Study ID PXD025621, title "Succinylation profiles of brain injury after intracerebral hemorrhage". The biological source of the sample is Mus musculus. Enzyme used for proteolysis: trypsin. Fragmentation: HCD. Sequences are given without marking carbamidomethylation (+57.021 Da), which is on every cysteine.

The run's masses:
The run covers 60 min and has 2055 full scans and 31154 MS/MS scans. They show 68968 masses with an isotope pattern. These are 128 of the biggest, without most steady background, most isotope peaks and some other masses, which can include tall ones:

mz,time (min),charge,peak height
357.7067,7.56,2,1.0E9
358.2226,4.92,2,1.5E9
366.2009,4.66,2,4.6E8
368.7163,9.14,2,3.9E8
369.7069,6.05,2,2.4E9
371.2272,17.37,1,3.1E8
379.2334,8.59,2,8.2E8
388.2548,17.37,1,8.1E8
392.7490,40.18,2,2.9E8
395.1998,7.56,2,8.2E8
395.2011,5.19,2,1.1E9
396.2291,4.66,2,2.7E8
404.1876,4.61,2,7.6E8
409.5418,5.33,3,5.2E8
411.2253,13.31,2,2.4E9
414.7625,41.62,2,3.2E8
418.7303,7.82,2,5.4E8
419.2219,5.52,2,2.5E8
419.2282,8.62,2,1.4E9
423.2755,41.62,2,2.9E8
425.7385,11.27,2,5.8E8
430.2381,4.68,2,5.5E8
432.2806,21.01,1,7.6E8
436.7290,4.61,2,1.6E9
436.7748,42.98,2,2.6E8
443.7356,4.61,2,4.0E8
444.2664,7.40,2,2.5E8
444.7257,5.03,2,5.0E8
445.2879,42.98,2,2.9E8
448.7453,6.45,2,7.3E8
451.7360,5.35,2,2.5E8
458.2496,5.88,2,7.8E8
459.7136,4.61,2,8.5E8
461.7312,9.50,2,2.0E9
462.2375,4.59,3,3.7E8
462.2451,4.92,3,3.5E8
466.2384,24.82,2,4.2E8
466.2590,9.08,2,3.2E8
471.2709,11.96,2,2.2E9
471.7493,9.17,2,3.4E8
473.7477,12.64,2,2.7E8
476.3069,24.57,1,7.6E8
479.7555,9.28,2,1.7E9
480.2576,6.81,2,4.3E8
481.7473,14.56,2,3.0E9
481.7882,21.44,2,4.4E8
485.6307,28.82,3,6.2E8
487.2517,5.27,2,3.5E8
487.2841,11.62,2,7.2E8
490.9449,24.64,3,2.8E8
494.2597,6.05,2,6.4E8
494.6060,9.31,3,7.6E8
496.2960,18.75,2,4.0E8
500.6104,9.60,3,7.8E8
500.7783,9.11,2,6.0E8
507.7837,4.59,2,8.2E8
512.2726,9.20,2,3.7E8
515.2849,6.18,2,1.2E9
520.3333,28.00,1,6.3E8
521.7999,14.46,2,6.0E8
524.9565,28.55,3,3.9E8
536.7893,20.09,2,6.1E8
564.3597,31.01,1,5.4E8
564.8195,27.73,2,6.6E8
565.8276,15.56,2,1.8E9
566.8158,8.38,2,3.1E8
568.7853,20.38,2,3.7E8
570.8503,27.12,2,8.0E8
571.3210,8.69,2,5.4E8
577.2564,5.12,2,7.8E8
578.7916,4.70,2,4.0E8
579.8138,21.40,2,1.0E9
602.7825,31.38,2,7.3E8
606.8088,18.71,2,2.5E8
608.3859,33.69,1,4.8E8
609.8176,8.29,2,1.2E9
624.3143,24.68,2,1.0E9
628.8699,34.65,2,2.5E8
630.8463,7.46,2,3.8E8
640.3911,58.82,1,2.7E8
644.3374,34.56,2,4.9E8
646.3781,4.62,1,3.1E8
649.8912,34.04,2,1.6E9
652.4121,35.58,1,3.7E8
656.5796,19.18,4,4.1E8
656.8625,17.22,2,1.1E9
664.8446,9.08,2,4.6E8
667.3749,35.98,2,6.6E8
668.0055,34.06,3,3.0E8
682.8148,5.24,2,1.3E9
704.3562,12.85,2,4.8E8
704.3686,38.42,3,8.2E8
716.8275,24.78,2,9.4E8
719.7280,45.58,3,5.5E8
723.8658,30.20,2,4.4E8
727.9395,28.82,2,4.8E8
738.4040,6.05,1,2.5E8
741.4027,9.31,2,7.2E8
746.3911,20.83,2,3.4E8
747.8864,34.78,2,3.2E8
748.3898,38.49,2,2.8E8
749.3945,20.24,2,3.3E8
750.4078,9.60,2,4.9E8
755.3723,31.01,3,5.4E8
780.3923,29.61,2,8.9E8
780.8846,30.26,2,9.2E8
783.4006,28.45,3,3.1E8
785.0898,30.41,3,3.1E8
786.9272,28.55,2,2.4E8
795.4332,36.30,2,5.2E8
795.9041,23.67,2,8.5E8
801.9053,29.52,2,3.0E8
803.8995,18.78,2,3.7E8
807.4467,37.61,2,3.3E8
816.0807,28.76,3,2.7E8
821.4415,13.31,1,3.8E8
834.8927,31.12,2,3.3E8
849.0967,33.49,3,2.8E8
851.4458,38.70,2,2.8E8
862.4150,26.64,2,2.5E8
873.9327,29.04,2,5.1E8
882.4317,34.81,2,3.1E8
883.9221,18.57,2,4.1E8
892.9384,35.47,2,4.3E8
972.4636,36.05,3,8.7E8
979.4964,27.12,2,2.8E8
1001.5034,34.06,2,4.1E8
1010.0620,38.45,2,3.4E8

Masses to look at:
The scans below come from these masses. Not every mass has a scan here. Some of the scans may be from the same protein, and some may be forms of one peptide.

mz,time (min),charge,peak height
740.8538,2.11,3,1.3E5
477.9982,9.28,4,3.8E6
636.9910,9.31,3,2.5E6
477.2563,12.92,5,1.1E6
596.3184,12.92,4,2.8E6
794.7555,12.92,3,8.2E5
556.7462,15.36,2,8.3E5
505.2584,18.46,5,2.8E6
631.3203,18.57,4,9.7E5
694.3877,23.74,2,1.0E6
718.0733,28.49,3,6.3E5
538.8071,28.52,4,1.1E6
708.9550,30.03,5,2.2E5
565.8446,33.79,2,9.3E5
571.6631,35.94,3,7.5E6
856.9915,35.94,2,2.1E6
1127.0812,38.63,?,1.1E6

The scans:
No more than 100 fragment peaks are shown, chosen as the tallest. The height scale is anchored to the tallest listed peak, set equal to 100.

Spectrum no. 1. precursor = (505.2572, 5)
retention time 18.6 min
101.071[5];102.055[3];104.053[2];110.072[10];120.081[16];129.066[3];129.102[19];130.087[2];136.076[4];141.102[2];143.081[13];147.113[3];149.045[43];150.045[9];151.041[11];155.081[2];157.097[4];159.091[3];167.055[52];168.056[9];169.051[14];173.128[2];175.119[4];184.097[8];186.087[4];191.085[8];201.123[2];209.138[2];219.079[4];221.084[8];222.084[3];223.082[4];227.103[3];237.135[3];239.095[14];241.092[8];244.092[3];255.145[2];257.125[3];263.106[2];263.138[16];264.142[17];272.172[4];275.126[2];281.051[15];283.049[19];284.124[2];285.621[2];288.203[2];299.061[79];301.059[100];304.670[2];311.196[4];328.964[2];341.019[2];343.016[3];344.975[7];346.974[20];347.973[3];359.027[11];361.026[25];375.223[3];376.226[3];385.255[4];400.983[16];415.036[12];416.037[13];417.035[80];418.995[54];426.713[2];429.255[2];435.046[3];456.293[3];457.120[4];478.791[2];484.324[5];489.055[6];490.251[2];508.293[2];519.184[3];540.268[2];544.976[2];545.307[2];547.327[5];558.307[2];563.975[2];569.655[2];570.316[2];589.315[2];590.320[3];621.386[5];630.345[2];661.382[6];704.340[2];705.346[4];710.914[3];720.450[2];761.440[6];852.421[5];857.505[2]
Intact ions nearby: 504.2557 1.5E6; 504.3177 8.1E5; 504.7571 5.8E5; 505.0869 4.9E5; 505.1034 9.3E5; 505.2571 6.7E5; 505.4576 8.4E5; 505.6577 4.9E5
Fragment matches: 175.119 y1 +R, 272.172 y2 +P, 385.255 y3 +L, 484.324 y4 +V, 621.386 y5 +H, 311.196 y5^2, 720.450 y6 +V, 857.505 y7 +H, 429.255 y7^2, 478.791 y8^2 +V, 547.327 y9^2 +H, 661.382 y10^2 +K[+100.0160], 710.914 y11^2 +V, 761.440 y12^2 +T, 569.655 y14^3 +GQ, 219.079 b2 +SM, 519.184 b5 +QDG, 255.145 y2-NH3, 191.085 a2, 101.071 Imm-Q, 102.055 Imm-E, 104.053 Imm-M, 110.072 Imm-H
Proposed peptide: SMQDGPEAGQTVK[+100.0160]HVHVHVLPR
Match probability: 0.40

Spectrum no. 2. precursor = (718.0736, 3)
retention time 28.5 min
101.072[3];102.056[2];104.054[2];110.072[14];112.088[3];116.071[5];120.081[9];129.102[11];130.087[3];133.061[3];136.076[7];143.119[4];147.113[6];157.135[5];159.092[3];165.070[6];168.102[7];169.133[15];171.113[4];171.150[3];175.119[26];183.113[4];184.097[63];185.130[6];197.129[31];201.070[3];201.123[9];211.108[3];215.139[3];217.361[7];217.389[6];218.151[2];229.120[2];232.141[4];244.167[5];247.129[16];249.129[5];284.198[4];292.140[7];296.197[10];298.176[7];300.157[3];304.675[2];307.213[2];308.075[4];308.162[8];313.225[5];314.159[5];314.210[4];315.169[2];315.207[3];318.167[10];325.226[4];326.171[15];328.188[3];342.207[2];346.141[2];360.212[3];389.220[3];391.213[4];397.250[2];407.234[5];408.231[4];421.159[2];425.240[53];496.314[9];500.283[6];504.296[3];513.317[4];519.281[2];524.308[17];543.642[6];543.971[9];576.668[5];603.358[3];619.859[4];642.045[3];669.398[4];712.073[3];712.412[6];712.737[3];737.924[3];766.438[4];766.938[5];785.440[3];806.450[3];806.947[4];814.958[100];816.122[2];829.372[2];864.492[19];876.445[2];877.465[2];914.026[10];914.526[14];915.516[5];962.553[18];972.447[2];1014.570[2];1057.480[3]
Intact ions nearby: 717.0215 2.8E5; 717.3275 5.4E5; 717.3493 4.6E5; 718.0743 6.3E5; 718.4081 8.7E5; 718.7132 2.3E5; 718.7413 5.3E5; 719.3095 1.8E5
Fragment matches: 175.119 y1 +R, 500.283 y4 +PVE, 619.859 y10^2, 669.398 y11^2 +V, 737.924 y12^2 +H, 766.438 y13^2 +G, 814.958 y14^2 +P, 864.492 y15^2 +V, 576.668 y15^3, 914.026 y16^2 +V, 962.553 y17^2 +P, 326.171 b2 +K[+100.0160]P, 425.240 b3 +V, 524.308 b4 +V, 408.231 b7^2 +PGH, 914.526 b8 +V, 806.450 y14-NH3^2, 308.162 b2-H2O, 407.234 b3-H2O, 603.358 b5-H2O, 201.123 a1, 298.176 a2, 397.250 a3, 496.314 a4, 712.073 precursor-H2O^3, 712.412 precursor-NH3^3, 169.133 int PV-CO, 197.129 int PV, 211.108 int VE-H2O, 229.120 int VE, 292.140 int PGH, 296.197 int PVV, 391.213 int VPGH, 504.296 int PGHVL, 102.056 Imm-E, 110.072 Imm-H, 112.088 Imm-R-NH3, 766.938 y13^2 iso1, 806.947 y14-NH3^2 iso1
Proposed peptide: K[+100.0160]PVVPGHVLVCPLRPVER
Match probability: 0.99

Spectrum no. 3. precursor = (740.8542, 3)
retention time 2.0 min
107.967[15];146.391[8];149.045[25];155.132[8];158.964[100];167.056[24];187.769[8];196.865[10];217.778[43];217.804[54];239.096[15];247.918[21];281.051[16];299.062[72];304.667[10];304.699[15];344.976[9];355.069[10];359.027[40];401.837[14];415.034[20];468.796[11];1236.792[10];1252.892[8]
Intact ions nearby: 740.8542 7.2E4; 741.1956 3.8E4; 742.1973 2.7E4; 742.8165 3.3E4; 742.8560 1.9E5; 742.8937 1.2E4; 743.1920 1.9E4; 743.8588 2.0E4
Fragment matches: none
Proposed peptide: not identified

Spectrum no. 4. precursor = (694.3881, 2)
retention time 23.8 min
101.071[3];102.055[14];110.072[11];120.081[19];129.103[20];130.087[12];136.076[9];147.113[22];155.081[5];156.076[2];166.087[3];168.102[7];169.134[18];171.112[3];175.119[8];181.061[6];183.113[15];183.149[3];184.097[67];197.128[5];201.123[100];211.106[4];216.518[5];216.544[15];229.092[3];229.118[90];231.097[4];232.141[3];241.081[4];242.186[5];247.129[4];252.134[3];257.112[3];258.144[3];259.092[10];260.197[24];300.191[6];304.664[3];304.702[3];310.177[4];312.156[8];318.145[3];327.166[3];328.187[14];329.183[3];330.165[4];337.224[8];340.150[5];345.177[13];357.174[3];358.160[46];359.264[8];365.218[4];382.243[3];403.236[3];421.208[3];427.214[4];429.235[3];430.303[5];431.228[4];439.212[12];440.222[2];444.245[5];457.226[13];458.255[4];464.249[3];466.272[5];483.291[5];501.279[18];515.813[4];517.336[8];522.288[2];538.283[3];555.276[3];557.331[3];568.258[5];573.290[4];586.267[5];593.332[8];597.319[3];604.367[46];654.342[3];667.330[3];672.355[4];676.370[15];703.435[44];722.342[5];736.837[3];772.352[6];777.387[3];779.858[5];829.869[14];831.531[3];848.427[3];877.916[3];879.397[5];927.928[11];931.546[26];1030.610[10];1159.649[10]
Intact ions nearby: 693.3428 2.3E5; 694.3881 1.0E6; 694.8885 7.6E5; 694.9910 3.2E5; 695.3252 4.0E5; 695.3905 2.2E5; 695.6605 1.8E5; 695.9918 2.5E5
Fragment matches: 147.113 y1 +K, 260.197 y2 +L, 359.264 y3 +V, 430.303 y4 +A, 517.336 y5 +S, 604.367 y6 +S, 703.435 y7 +V, 931.546 y8 +K[+100.0160], 466.272 y8^2, 1030.610 y9 +V, 515.813 y9^2, 1159.649 y10 +E, 229.118 b2 +VE, 358.160 b3 +E, 457.226 b4 +V, 129.103 y1-H2O, 130.087 y1-NH3, 242.186 y2-H2O, 211.106 b2-H2O, 340.150 b3-H2O, 667.330 b5-H2O, 427.214 b7-H2O^2, 201.123 a2, 330.165 a3, 429.235 a4, 171.112 int AV, 231.097 int EE-CO, 241.081 int EE-H2O, 258.144 int SAV, 259.092 int EE, 300.191 int VK[+100.0160]-CO, 328.187 int VK[+100.0160], 345.177 int VSSA, 102.055 Imm-E
Proposed peptide: VEEVK[+100.0160]VSSAVLK
Match probability: 0.99

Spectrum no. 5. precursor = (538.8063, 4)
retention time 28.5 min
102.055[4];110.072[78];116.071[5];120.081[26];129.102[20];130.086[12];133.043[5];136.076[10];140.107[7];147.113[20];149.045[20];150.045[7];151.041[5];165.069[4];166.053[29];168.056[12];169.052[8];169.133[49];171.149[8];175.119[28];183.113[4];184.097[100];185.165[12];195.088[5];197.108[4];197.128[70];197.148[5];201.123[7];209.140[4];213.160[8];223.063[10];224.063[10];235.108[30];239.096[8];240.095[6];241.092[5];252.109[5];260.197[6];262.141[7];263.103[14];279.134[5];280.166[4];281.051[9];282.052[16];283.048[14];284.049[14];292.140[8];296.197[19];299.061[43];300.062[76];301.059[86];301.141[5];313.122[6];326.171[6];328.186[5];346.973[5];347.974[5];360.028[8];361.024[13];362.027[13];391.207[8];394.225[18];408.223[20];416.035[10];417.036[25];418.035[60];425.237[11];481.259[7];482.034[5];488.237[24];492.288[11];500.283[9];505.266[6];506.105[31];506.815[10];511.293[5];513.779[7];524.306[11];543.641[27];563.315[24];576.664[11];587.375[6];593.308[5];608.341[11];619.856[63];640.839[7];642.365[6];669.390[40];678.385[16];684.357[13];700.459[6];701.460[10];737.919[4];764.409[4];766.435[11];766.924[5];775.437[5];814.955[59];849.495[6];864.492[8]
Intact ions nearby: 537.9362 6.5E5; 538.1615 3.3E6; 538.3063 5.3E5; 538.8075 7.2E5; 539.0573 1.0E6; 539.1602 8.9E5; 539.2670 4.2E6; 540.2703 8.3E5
The same neutral mass as scan 2, at another charge and at about the same time. Recurring here: scan 2's y4, y10^2, y11^2, y12^2, y13^2, y14^2, y15^2 and y15^3.
Fragment matches: 175.119 y1 +R, 500.283 y4 +PVE, 513.779 y8^2, 563.315 y9^2 +V, 619.856 y10^2 +L, 669.390 y11^2 +V, 737.919 y12^2 +H, 766.435 y13^2 +G, 511.293 y13^3, 814.955 y14^2 +P, 543.641 y14^3, 864.492 y15^2 +V, 576.664 y15^3, 326.171 b2 +K[+100.0160]P, 425.237 b3 +V, 524.306 b4 +V, 678.385 b6 +PG, 408.223 b7^2 +H, 849.495 y7-NH3, 505.266 y8-NH3^2, 201.123 a1, 292.140 int PGH, 296.197 int PVV, 391.207 int VPGH, 102.055 Imm-E, 110.072 Imm-H, 133.043 Imm-C(cam)
Proposed peptide: K[+100.0160]PVVPGHVLVCPLRPVER
Match probability: 0.99

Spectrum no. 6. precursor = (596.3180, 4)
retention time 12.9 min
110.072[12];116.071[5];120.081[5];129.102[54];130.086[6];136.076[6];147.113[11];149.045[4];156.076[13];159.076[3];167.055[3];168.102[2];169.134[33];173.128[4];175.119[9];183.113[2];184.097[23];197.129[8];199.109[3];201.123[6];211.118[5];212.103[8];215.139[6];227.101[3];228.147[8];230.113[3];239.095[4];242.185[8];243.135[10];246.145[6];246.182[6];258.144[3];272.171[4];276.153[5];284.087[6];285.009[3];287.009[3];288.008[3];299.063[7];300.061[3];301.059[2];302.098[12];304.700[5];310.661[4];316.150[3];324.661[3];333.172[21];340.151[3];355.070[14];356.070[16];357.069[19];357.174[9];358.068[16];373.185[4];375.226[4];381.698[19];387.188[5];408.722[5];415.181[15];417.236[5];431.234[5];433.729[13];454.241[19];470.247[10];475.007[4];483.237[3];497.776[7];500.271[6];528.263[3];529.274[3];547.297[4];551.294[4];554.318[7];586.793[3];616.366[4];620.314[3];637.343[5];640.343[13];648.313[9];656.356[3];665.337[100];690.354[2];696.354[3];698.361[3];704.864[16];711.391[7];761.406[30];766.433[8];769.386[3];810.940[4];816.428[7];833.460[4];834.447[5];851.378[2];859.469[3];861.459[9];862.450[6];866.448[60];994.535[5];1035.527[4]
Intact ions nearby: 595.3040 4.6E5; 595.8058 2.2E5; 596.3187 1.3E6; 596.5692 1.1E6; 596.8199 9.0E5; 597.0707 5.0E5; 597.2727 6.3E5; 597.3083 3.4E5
Fragment matches: 175.119 y1 +R, 470.247 y4 +HGT, 698.361 y5 +K[+100.0160], 866.448 y7 +PA, 433.729 y7^2, 994.535 y8 +K, 497.776 y8^2, 554.318 y9^2 +L, 640.343 y11^2 +GD, 704.864 y12^2 +E, 761.406 y13^2 +I, 810.940 y14^2 +V, 859.469 y15^2 +P, 228.147 b2 +AR, 454.241 b4 +PE, 551.294 b5 +P, 276.153 b5^2, 665.337 b6 +N, 333.172 b6^2, 381.698 b7^2 +P, 861.459 b8 +V, 431.234 b8^2, 696.354 y12-NH3^2, 211.118 b2-NH3, 648.313 b6-NH3, 324.661 b6-NH3^2, 373.185 b7-NH3^2, 834.447 b16-NH3^2, 637.343 a6, 833.460 a8, 159.076 int GT, 169.134 int PV-CO, 197.129 int PV, 199.109 int PE-CO, 212.103 int PN, 215.139 int IE-CO, 227.101 int PE, 242.185 int LK, 243.135 int IE, 284.087 int EGD-H2O, 302.098 int EGD, 415.181 int IEGD, 110.072 Imm-H
Proposed peptide: ARPEPNPVIEGDLKPAK[+100.0160]HGTR
Match probability: 0.99

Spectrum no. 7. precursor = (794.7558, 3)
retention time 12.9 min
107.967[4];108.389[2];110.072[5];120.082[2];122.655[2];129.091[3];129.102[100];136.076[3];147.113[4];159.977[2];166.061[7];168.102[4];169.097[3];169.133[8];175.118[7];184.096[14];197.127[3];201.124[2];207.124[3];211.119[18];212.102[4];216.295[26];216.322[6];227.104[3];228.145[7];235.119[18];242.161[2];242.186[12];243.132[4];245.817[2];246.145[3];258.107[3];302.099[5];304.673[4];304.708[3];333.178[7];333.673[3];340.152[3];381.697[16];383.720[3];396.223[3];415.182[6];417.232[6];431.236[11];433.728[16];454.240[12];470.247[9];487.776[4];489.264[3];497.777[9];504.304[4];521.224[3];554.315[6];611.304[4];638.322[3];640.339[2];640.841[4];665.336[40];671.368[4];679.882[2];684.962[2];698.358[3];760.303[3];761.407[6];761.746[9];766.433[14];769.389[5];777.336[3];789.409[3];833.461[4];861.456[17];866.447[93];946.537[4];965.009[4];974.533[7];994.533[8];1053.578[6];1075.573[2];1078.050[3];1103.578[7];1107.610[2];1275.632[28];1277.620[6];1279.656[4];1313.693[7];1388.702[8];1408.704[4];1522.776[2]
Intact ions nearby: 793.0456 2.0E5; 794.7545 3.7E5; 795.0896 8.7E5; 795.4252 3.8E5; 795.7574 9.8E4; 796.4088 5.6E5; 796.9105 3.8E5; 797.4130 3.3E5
Same neutral mass as scan 6, in a different charge state and at about the same time. Recurring here: scan 6's y5, y7, y7^2, y8, y8^2, y9^2, y11^2 and y13^2.
Fragment matches: 175.118 y1 +R, 470.247 y4 +HGT, 698.358 y5 +K[+100.0160], 769.389 y6 +A, 866.447 y7 +P, 433.728 y7^2, 994.533 y8 +K, 497.777 y8^2, 1107.610 y9 +L, 554.315 y9^2, 1279.656 y11 +GD, 640.339 y11^2, 1408.704 y12 +E, 761.407 y13^2 +I, 965.009 y17^2, 1078.050 y19^2 +PE, 228.145 b2 +AR, 454.240 b4 +PE, 665.336 b6 +PN, 333.178 b6^2, 381.697 b7^2 +P, 861.456 b8 +V, 431.236 b8^2, 974.533 b9 +I, 487.776 b9^2, 1103.578 b10 +E, 1275.632 b12 +GD, 638.322 b12^2, 1388.702 b13 +L, 489.264 y8-NH3^2, 211.119 b2-NH3, 833.461 a8, 169.097 int PA, 169.133 int PV-CO, 197.127 int PV, 212.102 int PN, 227.104 int PE, 242.186 int LK, 243.132 int IE, 302.099 int EGD, 415.182 int IEGD, 611.304 int PVIEGD, 110.072 Imm-H
Proposed peptide: ARPEPNPVIEGDLKPAK[+100.0160]HGTR
Match probability: 0.99

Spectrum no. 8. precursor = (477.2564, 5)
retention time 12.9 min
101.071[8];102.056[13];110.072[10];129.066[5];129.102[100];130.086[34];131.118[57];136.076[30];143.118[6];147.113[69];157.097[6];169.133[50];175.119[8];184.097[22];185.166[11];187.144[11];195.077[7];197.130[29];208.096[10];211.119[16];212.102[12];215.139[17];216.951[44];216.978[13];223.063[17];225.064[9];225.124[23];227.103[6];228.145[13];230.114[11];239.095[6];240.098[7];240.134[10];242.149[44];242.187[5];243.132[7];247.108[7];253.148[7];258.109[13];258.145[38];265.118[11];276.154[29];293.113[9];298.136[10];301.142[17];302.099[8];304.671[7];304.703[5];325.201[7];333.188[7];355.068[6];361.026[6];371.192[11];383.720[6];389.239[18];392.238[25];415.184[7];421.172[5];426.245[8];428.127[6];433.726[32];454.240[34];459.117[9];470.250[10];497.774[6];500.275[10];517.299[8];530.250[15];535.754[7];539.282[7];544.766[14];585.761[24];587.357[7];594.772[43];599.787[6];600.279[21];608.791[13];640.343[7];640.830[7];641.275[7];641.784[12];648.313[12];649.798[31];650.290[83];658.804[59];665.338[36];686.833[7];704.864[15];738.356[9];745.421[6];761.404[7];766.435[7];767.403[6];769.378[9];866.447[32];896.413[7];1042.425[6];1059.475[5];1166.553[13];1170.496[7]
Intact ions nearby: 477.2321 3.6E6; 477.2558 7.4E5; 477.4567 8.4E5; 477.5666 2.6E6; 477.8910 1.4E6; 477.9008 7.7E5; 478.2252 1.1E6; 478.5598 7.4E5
Same neutral mass as scan 7, in a different charge state and at about the same time. Recurring here: scan 7's b6, y1, y4, y7, y7^2, y8^2, y11^2 and y13^2.
Fragment matches: 175.119 y1 +R, 333.188 y3 +GT, 470.250 y4 +H, 866.447 y7 +PAK[+100.0160], 433.726 y7^2, 497.774 y8^2 +K, 640.343 y11^2 +GDL, 704.864 y12^2 +E, 761.404 y13^2 +I, 228.145 b2 +AR, 325.201 b3 +P, 454.240 b4 +E, 276.154 b5^2 +P, 665.338 b6 +N, 211.119 b2-NH3, 648.313 b6-NH3, 426.245 a4, 102.056 Imm-E, 110.072 Imm-H
Proposed peptide: ARPEPNPVIEGDLKPAK[+100.0160]HGTR
Match probability: 0.85
Other contenders: ARPEPNPVIEGDLK[+100.0160]PAKHGTR, 0.10
The peaks do not settle the modification site.

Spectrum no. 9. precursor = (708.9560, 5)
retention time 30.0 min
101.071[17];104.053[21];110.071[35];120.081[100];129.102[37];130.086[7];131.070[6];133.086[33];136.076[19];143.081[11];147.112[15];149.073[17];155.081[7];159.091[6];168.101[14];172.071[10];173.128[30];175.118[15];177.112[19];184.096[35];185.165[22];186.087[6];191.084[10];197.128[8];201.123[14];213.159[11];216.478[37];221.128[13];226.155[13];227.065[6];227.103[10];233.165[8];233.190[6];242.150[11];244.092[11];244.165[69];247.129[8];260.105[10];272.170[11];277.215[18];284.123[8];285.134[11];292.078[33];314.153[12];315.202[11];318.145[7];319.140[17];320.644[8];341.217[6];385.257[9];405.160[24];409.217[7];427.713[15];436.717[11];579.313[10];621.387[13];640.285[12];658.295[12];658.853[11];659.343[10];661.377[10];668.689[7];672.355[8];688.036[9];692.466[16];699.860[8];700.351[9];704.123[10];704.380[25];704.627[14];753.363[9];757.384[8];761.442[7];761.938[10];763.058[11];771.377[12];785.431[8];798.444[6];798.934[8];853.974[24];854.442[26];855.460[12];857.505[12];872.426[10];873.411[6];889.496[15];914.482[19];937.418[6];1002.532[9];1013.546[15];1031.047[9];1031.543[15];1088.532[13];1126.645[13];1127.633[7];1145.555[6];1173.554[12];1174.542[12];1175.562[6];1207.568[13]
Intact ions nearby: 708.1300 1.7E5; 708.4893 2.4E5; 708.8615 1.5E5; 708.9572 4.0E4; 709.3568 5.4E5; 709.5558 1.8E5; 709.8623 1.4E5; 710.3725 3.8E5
Fragment matches: 175.118 y1 +R, 272.170 y2 +P, 385.257 y3 +L, 621.387 y5 +HV, 857.505 y7 +HV, 661.377 y10^2 +K[+100.0160]HV, 761.442 y12^2 +TV, 853.974 y14^2 +GQ, 889.496 y15^2 +A, 1002.532 y17^2 +PE, 668.689 y17^3, 1031.047 y18^2 +G, 285.134 b2 +HF, 658.295 b6, 771.377 b7 +I, 872.426 b8 +T, 436.717 b8^2, 640.285 b6-H2O, 320.644 b6-H2O^2, 753.363 b7-H2O, 427.713 b8-H2O^2, 1088.532 b10-H2O, 937.418 b18-H2O^2, 284.123 int GPE, 101.071 Imm-Q, 104.053 Imm-M, 110.071 Imm-H, 120.081 Imm-F, 761.938 y12^2 iso1, 1031.543 y18^2 iso1
Proposed peptide: HFQGTSITFSMQDGPEAGQTVK[+100.0160]HVHVHVLPR
Match probability: 0.99

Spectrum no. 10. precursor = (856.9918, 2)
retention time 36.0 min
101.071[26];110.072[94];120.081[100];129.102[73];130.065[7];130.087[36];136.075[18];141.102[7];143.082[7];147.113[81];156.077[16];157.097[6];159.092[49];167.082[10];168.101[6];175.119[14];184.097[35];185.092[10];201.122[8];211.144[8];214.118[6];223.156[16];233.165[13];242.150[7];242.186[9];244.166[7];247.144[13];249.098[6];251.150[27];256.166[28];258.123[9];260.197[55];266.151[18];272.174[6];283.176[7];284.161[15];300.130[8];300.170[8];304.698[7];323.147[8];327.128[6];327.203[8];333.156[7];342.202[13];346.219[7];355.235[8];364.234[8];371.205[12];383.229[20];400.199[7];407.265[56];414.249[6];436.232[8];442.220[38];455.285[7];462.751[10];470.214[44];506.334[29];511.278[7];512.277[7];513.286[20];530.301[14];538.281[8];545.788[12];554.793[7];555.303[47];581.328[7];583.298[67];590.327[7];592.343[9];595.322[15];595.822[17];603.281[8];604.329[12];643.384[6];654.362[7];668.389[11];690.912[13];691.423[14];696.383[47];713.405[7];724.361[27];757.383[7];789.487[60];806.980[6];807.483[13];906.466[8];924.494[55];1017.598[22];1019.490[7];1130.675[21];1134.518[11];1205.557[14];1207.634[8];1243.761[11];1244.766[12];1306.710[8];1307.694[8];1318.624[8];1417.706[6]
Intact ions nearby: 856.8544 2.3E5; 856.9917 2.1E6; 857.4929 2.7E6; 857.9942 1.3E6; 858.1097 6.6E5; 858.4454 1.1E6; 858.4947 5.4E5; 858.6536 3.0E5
Fragment matches: 147.113 y1 +K, 260.197 y2 +L, 407.265 y3 +F, 506.334 y4 +V, 789.487 y7 +PSV, 1017.598 y8 +K[+100.0160], 1130.675 y9 +I, 1243.761 y10 +L, 690.912 y11^2 +H, 333.156 b3 +FGQ, 470.214 b4 +H, 583.298 b5 +L, 696.383 b6 +I, 924.494 b7 +K[+100.0160], 462.751 b7^2, 511.278 b8^2 +P, 554.793 b9^2 +S, 604.329 b10^2 +V, 1306.710 b11 +V, 129.102 y1-H2O, 130.087 y1-NH3, 242.186 y2-H2O, 545.788 b9-H2O^2, 595.322 b10-H2O^2, 442.220 a4, 555.303 a5, 668.389 a6, 157.097 int PS-CO, 167.082 int PS-H2O, 185.092 int PS, 223.156 int HL-CO, 247.144 int VF, 251.150 int HL, 266.151 int PSV-H2O, 284.161 int PSV, 323.147 int GQH, 342.202 int IK[+100.0160], 364.234 int HLI, 383.229 int PSVV, 436.232 int GQHL, 455.285 int LIK[+100.0160], 530.301 int PSVVF, 592.343 int HLIK[+100.0160], 643.384 int PSVVFL, 101.071 Imm-Q, 110.072 Imm-H, 120.081 Imm-F, 595.822 b10-H2O^2 iso1, 1244.766 y10 iso1
Proposed peptide: FGQHLIK[+100.0160]PSVVFLK
Match probability: 0.99

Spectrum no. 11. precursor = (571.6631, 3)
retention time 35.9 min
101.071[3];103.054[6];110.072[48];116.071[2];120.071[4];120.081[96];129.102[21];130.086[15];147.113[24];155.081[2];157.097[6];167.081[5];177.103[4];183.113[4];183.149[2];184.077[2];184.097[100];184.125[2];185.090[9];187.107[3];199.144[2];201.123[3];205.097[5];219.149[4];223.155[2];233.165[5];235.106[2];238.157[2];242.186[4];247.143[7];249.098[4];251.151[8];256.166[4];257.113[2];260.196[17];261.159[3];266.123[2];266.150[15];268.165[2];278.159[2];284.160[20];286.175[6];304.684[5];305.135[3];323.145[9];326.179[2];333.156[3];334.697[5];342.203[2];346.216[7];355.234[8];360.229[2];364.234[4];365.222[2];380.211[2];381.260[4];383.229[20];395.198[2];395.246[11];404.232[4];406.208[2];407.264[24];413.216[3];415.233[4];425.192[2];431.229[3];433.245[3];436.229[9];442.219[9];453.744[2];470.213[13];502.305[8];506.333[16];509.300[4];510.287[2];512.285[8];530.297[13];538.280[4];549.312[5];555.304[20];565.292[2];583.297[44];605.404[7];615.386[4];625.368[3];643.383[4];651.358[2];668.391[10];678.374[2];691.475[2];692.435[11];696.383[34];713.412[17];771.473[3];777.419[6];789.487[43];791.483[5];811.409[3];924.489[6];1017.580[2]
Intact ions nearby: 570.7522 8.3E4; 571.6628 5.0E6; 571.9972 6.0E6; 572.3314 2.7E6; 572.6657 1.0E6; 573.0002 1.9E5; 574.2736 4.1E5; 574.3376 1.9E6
The same neutral mass as scan 10, at another charge and at about the same time. The peaks in common include scan 10's b5, b6, b7, y1, y2, y3, y4 and y7.
Fragment matches: 147.113 y1 +K, 260.196 y2 +L, 407.264 y3 +F, 506.333 y4 +V, 605.404 y5 +V, 692.435 y6 +S, 789.487 y7 +P, 395.246 y7^2, 509.300 y8^2 +K[+100.0160], 205.097 b2 +FG, 333.156 b3 +Q, 470.213 b4 +H, 583.297 b5 +L, 696.383 b6 +I, 924.489 b7 +K[+100.0160], 129.102 y1-H2O, 130.086 y1-NH3, 242.186 y2-H2O, 771.473 y7-H2O, 565.292 b5-H2O, 678.374 b6-H2O, 453.744 b7-H2O^2, 177.103 a2, 442.219 a4, 555.304 a5, 668.391 a6, 187.107 int SV, 199.144 int VV, 219.149 int VF-CO, 223.155 int HL-CO, 233.165 int FL-CO, 247.143 int VF, 251.151 int HL, 261.159 int FL, 266.123 int QH, 266.150 int PSV-H2O, 268.165 int SVV-H2O, 284.160 int PSV, 286.175 int SVV, 323.145 int GQH, 342.203 int IK[+100.0160], 360.229 int VFL, 364.234 int HLI, 383.229 int PSVV, 433.245 int SVVF, 436.229 int GQHL, 530.297 int PSVVF, 643.383 int PSVVFL, 101.071 Imm-Q, 110.072 Imm-H, 120.081 Imm-F
Proposed peptide: FGQHLIK[+100.0160]PSVVFLK
Match probability: 0.99

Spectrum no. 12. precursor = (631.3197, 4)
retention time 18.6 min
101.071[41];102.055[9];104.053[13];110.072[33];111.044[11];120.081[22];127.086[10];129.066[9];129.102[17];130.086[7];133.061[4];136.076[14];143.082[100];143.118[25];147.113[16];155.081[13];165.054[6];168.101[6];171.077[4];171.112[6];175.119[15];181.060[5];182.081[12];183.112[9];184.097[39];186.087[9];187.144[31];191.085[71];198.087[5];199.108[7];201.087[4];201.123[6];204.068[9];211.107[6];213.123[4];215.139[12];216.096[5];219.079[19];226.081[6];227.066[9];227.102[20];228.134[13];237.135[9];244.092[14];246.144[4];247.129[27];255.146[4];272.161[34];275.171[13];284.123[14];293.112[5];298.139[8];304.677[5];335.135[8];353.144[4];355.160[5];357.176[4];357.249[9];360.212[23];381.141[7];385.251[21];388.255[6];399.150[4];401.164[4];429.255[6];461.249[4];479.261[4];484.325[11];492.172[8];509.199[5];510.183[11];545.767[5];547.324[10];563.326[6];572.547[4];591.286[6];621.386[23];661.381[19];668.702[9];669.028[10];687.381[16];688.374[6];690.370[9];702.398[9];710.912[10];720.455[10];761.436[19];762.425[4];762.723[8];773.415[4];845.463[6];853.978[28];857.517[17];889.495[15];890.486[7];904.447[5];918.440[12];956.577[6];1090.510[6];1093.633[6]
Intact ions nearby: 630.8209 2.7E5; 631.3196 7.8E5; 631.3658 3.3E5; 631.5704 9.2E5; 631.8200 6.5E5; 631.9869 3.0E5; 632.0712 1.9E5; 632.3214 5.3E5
Against scan 9, the neutral mass is about 1018.49 Da lighter. Shared peaks include scan 9's y3, y5, y7, y10^2, y12^2, y14^2, y15^2 and y17^3.
Fragment matches: 175.119 y1 +R, 385.251 y3 +LP, 484.325 y4 +V, 621.386 y5 +H, 720.455 y6 +V, 857.517 y7 +H, 429.255 y7^2, 956.577 y8 +V, 1093.633 y9 +H, 547.324 y9^2, 661.381 y10^2 +K[+100.0160], 710.912 y11^2 +V, 761.436 y12^2 +T, 853.978 y14^2 +GQ, 889.495 y15^2 +A, 668.702 y17^3 +PE, 219.079 b2 +SM, 255.146 y2-NH3, 702.398 y11-NH3^2, 845.463 y14-NH3^2, 191.085 a2, 284.123 int GPE, 298.139 int PEA, 355.160 int GPEA, 399.150 int DGPE, 101.071 Imm-Q, 102.055 Imm-E, 104.053 Imm-M, 110.072 Imm-H
Proposed peptide: SMQDGPEAGQTVK[+100.0160]HVHVHVLPR
Match probability: 0.90

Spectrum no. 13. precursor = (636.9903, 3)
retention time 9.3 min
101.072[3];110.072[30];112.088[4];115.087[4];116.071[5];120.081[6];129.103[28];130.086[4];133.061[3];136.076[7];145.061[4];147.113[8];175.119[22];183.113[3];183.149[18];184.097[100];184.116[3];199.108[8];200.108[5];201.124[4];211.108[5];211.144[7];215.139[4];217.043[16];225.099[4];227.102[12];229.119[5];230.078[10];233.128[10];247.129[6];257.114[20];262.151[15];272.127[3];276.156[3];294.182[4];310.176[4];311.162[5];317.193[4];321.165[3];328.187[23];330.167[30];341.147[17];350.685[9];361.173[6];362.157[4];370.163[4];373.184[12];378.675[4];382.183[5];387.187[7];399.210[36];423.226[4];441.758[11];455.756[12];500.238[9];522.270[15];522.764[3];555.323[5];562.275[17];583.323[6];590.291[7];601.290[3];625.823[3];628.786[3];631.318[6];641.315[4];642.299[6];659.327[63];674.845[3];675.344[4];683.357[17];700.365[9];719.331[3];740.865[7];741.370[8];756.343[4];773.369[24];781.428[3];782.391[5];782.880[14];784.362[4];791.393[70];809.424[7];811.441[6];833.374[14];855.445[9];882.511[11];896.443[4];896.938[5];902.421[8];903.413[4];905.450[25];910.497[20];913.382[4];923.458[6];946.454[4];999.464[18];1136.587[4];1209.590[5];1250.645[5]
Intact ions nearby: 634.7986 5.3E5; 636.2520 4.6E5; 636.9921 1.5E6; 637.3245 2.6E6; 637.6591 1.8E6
Fragment matches: 175.119 y1 +R, 262.151 y2 +S, 399.210 y3 +H, 200.108 y3^2, 562.275 y4 +Y, 659.327 y5 +P, 330.167 y5^2, 773.369 y6 +N, 387.187 y6^2, 902.421 y7 +E, 999.464 y8 +P, 500.238 y8^2, 1209.590 y10 +PL, 683.357 y11^2 +R, 740.865 y12^2 +D, 791.393 y13^2 +T, 905.450 y14^2 +K[+100.0160], 328.187 b2 +VK[+100.0160], 700.365 b5 +TDR, 350.685 b5^2, 910.497 b7 +PL, 455.756 b7^2, 1136.587 b9 +PE, 1250.645 b10 +N, 625.823 b10^2, 382.183 y3-NH3, 641.315 y5-H2O, 642.299 y5-NH3, 321.165 y5-H2O^2, 756.343 y6-NH3, 378.675 y6-NH3^2, 674.845 y11-NH3^2, 782.391 y13-H2O^2, 782.880 y13-NH3^2, 896.443 y14-H2O^2, 896.938 y14-NH3^2, 310.176 b2-H2O, 311.162 b2-NH3, 882.511 a7, 631.318 precursor-NH3^3, 183.149 int PL-CO, 199.108 int PE-CO, 211.144 int PL, 225.099 int HS, 227.102 int PE, 341.147 int PEN, 373.184 int TDR, 110.072 Imm-H, 112.088 Imm-R-NH3, 136.076 Imm-Y, 675.344 y11-NH3^2 iso1, 741.370 y12^2 iso1
Proposed peptide: VK[+100.0160]TDRPLPENPYHSR
Match probability: 0.99

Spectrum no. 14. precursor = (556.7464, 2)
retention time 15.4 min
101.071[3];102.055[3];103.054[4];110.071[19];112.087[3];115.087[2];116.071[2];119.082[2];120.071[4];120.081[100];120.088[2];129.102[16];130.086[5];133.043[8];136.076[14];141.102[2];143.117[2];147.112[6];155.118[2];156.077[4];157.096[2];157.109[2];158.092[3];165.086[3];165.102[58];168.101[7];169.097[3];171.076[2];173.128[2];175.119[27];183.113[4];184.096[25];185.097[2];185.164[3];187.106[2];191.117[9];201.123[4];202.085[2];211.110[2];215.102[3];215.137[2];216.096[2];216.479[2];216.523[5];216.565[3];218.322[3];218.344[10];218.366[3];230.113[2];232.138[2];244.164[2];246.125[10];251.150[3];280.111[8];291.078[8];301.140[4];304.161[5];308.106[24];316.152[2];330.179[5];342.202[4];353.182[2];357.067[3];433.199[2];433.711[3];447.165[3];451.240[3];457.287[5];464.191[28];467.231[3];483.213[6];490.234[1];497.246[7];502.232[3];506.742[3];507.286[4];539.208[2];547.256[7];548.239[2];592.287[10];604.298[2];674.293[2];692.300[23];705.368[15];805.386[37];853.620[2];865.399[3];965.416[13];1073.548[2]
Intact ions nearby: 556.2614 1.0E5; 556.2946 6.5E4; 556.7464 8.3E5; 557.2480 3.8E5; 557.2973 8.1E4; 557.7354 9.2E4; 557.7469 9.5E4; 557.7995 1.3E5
Fragment matches: 175.119 y1 +R, 304.161 y2 +E, 464.191 y3 +C, 692.300 y4 +K[+100.0160], 805.386 y5 +L, 965.416 y6 +C, 483.213 y6^2, 308.106 b2 +FC, 157.109 y1-H2O, 158.092 y1-NH3, 447.165 y3-NH3, 674.293 y4-H2O, 316.152 b4-H2O^2, 280.111 a2, 342.202 int LK[+100.0160], 502.232 int CLK[+100.0160], 102.055 Imm-E, 112.087 Imm-R-NH3, 120.081 Imm-F, 133.043 Imm-C(cam)
Proposed peptide: FCLK[+100.0160]CER
Match probability: 0.99

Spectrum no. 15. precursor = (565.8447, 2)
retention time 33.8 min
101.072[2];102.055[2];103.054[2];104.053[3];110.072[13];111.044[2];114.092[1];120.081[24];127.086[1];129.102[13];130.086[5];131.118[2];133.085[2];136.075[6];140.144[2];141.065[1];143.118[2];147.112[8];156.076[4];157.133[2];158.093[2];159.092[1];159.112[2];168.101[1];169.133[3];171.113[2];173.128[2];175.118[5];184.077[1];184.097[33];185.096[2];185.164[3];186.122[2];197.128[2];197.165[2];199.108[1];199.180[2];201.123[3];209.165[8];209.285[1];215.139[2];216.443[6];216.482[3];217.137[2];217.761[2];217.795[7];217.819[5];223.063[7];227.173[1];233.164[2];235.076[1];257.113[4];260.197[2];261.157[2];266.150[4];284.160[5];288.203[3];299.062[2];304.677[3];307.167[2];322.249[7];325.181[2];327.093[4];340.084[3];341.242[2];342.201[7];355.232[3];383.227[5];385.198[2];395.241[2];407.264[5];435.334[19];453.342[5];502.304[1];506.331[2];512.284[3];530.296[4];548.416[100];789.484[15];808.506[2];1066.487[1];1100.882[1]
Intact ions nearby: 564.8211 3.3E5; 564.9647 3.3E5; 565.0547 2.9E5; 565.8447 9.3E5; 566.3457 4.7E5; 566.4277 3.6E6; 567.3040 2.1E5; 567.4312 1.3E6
Compared with scan 11, the neutral mass is about 582.29 Da lighter. Shared peaks include that scan's y1, y2, y3, y4, y7 and y7^2. Moved by the same mass: that scan's b7 to 342.201 (b2 here).
Fragment matches: 147.112 y1 +K, 260.197 y2 +L, 407.264 y3 +F, 506.331 y4 +V, 789.484 y7 +PSV, 395.241 y7^2, 342.201 b2 +IK[+100.0160], 129.102 y1-H2O, 130.086 y1-NH3, 120.081 Imm-F
Proposed peptide: IK[+100.0160]PSVVFLK
Match probability: 0.75

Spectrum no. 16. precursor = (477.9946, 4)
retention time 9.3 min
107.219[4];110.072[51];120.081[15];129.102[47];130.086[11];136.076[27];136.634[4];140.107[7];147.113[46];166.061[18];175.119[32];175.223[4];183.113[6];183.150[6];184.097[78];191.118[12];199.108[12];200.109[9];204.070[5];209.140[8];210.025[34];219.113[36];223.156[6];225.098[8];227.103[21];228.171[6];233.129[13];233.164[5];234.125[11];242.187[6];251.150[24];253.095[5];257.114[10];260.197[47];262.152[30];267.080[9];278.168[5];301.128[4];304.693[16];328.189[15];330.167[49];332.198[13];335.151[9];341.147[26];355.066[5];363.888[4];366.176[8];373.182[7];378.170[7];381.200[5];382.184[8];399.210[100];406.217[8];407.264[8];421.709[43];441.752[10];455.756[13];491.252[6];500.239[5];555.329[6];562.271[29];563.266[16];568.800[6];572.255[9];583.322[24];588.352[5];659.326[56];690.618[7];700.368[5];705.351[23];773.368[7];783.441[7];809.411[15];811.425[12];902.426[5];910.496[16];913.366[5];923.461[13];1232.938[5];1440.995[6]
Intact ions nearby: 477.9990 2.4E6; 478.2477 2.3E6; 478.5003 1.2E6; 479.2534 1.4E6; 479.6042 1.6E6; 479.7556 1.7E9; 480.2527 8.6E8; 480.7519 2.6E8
Same neutral mass as scan 13, in a different charge state and at about the same time. The peaks in common include that scan's y3, y3^2, y4, y5, y5^2, y6, y7 and y8^2.
Fragment matches: 175.119 y1 +R, 262.152 y2 +S, 399.210 y3 +H, 200.109 y3^2, 562.271 y4 +Y, 659.326 y5 +P, 330.167 y5^2, 773.368 y6 +N, 902.426 y7 +E, 500.239 y8^2 +P, 328.189 b2 +VK[+100.0160], 700.368 b5 +TDR, 234.125 b5^3, 910.496 b7 +PL, 455.756 b7^2, 568.800 b9^2 +PE, 381.200 y3-H2O, 382.184 y3-NH3, 341.147 int PEN, 373.182 int TDR, 110.072 Imm-H, 136.076 Imm-Y
Proposed peptide: VK[+100.0160]TDRPLPENPYHSR
Match probability: 0.99

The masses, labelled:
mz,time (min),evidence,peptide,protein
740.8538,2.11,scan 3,unlabelled,-
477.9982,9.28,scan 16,VK[+100.0160]TDRPLPENPYHSR,Ndufa8
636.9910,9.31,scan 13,VK[+100.0160]TDRPLPENPYHSR,Ndufa8
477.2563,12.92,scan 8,ARPEPNPVIEGDLKPAK[+100.0160]HGTR (site uncertain),Ndufa8
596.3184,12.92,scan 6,ARPEPNPVIEGDLKPAK[+100.0160]HGTR,Ndufa8
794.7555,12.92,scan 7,ARPEPNPVIEGDLKPAK[+100.0160]HGTR,Ndufa8
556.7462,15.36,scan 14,FCLK[+100.0160]CER,Crip2 (or a close relative)
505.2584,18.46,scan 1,SMQDGPEAGQTVK[+100.0160]HVHVHVLPR (only a guess),"Fhit, if the peptide is right"
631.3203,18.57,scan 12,SMQDGPEAGQTVK[+100.0160]HVHVHVLPR,Fhit
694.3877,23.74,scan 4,VEEVK[+100.0160]VSSAVLK,Ndufa8
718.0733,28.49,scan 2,K[+100.0160]PVVPGHVLVCPLRPVER,Fhit
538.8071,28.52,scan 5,K[+100.0160]PVVPGHVLVCPLRPVER,Fhit
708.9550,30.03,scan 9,HFQGTSITFSMQDGPEAGQTVK[+100.0160]HVHVHVLPR,Fhit
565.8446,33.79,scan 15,IK[+100.0160]PSVVFLK (uncertain),"Fhit, if the peptide is right"
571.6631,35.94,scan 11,FGQHLIK[+100.0160]PSVVFLK,Fhit
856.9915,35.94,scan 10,FGQHLIK[+100.0160]PSVVFLK,Fhit
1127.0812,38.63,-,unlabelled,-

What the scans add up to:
- Scans 2, 5, 9, 10, 11 and 12: 4 peptides of Bis(5'-adenosyl)-triphosphatase (Fhit, O89106). These scans cover residues 5-18, 29-46 and 72-102 of its 150 residues. Scans 1 and 15 may belong here too.
- Scans 4, 6, 7, 8, 13 and 16: 3 peptides of NADH dehydrogenase [ubiquinone] 1 alpha subcomplex subunit 8 (Ndufa8, Q9DCJ5). These scans cover residues 15-26 and 131-166 of its 172 residues.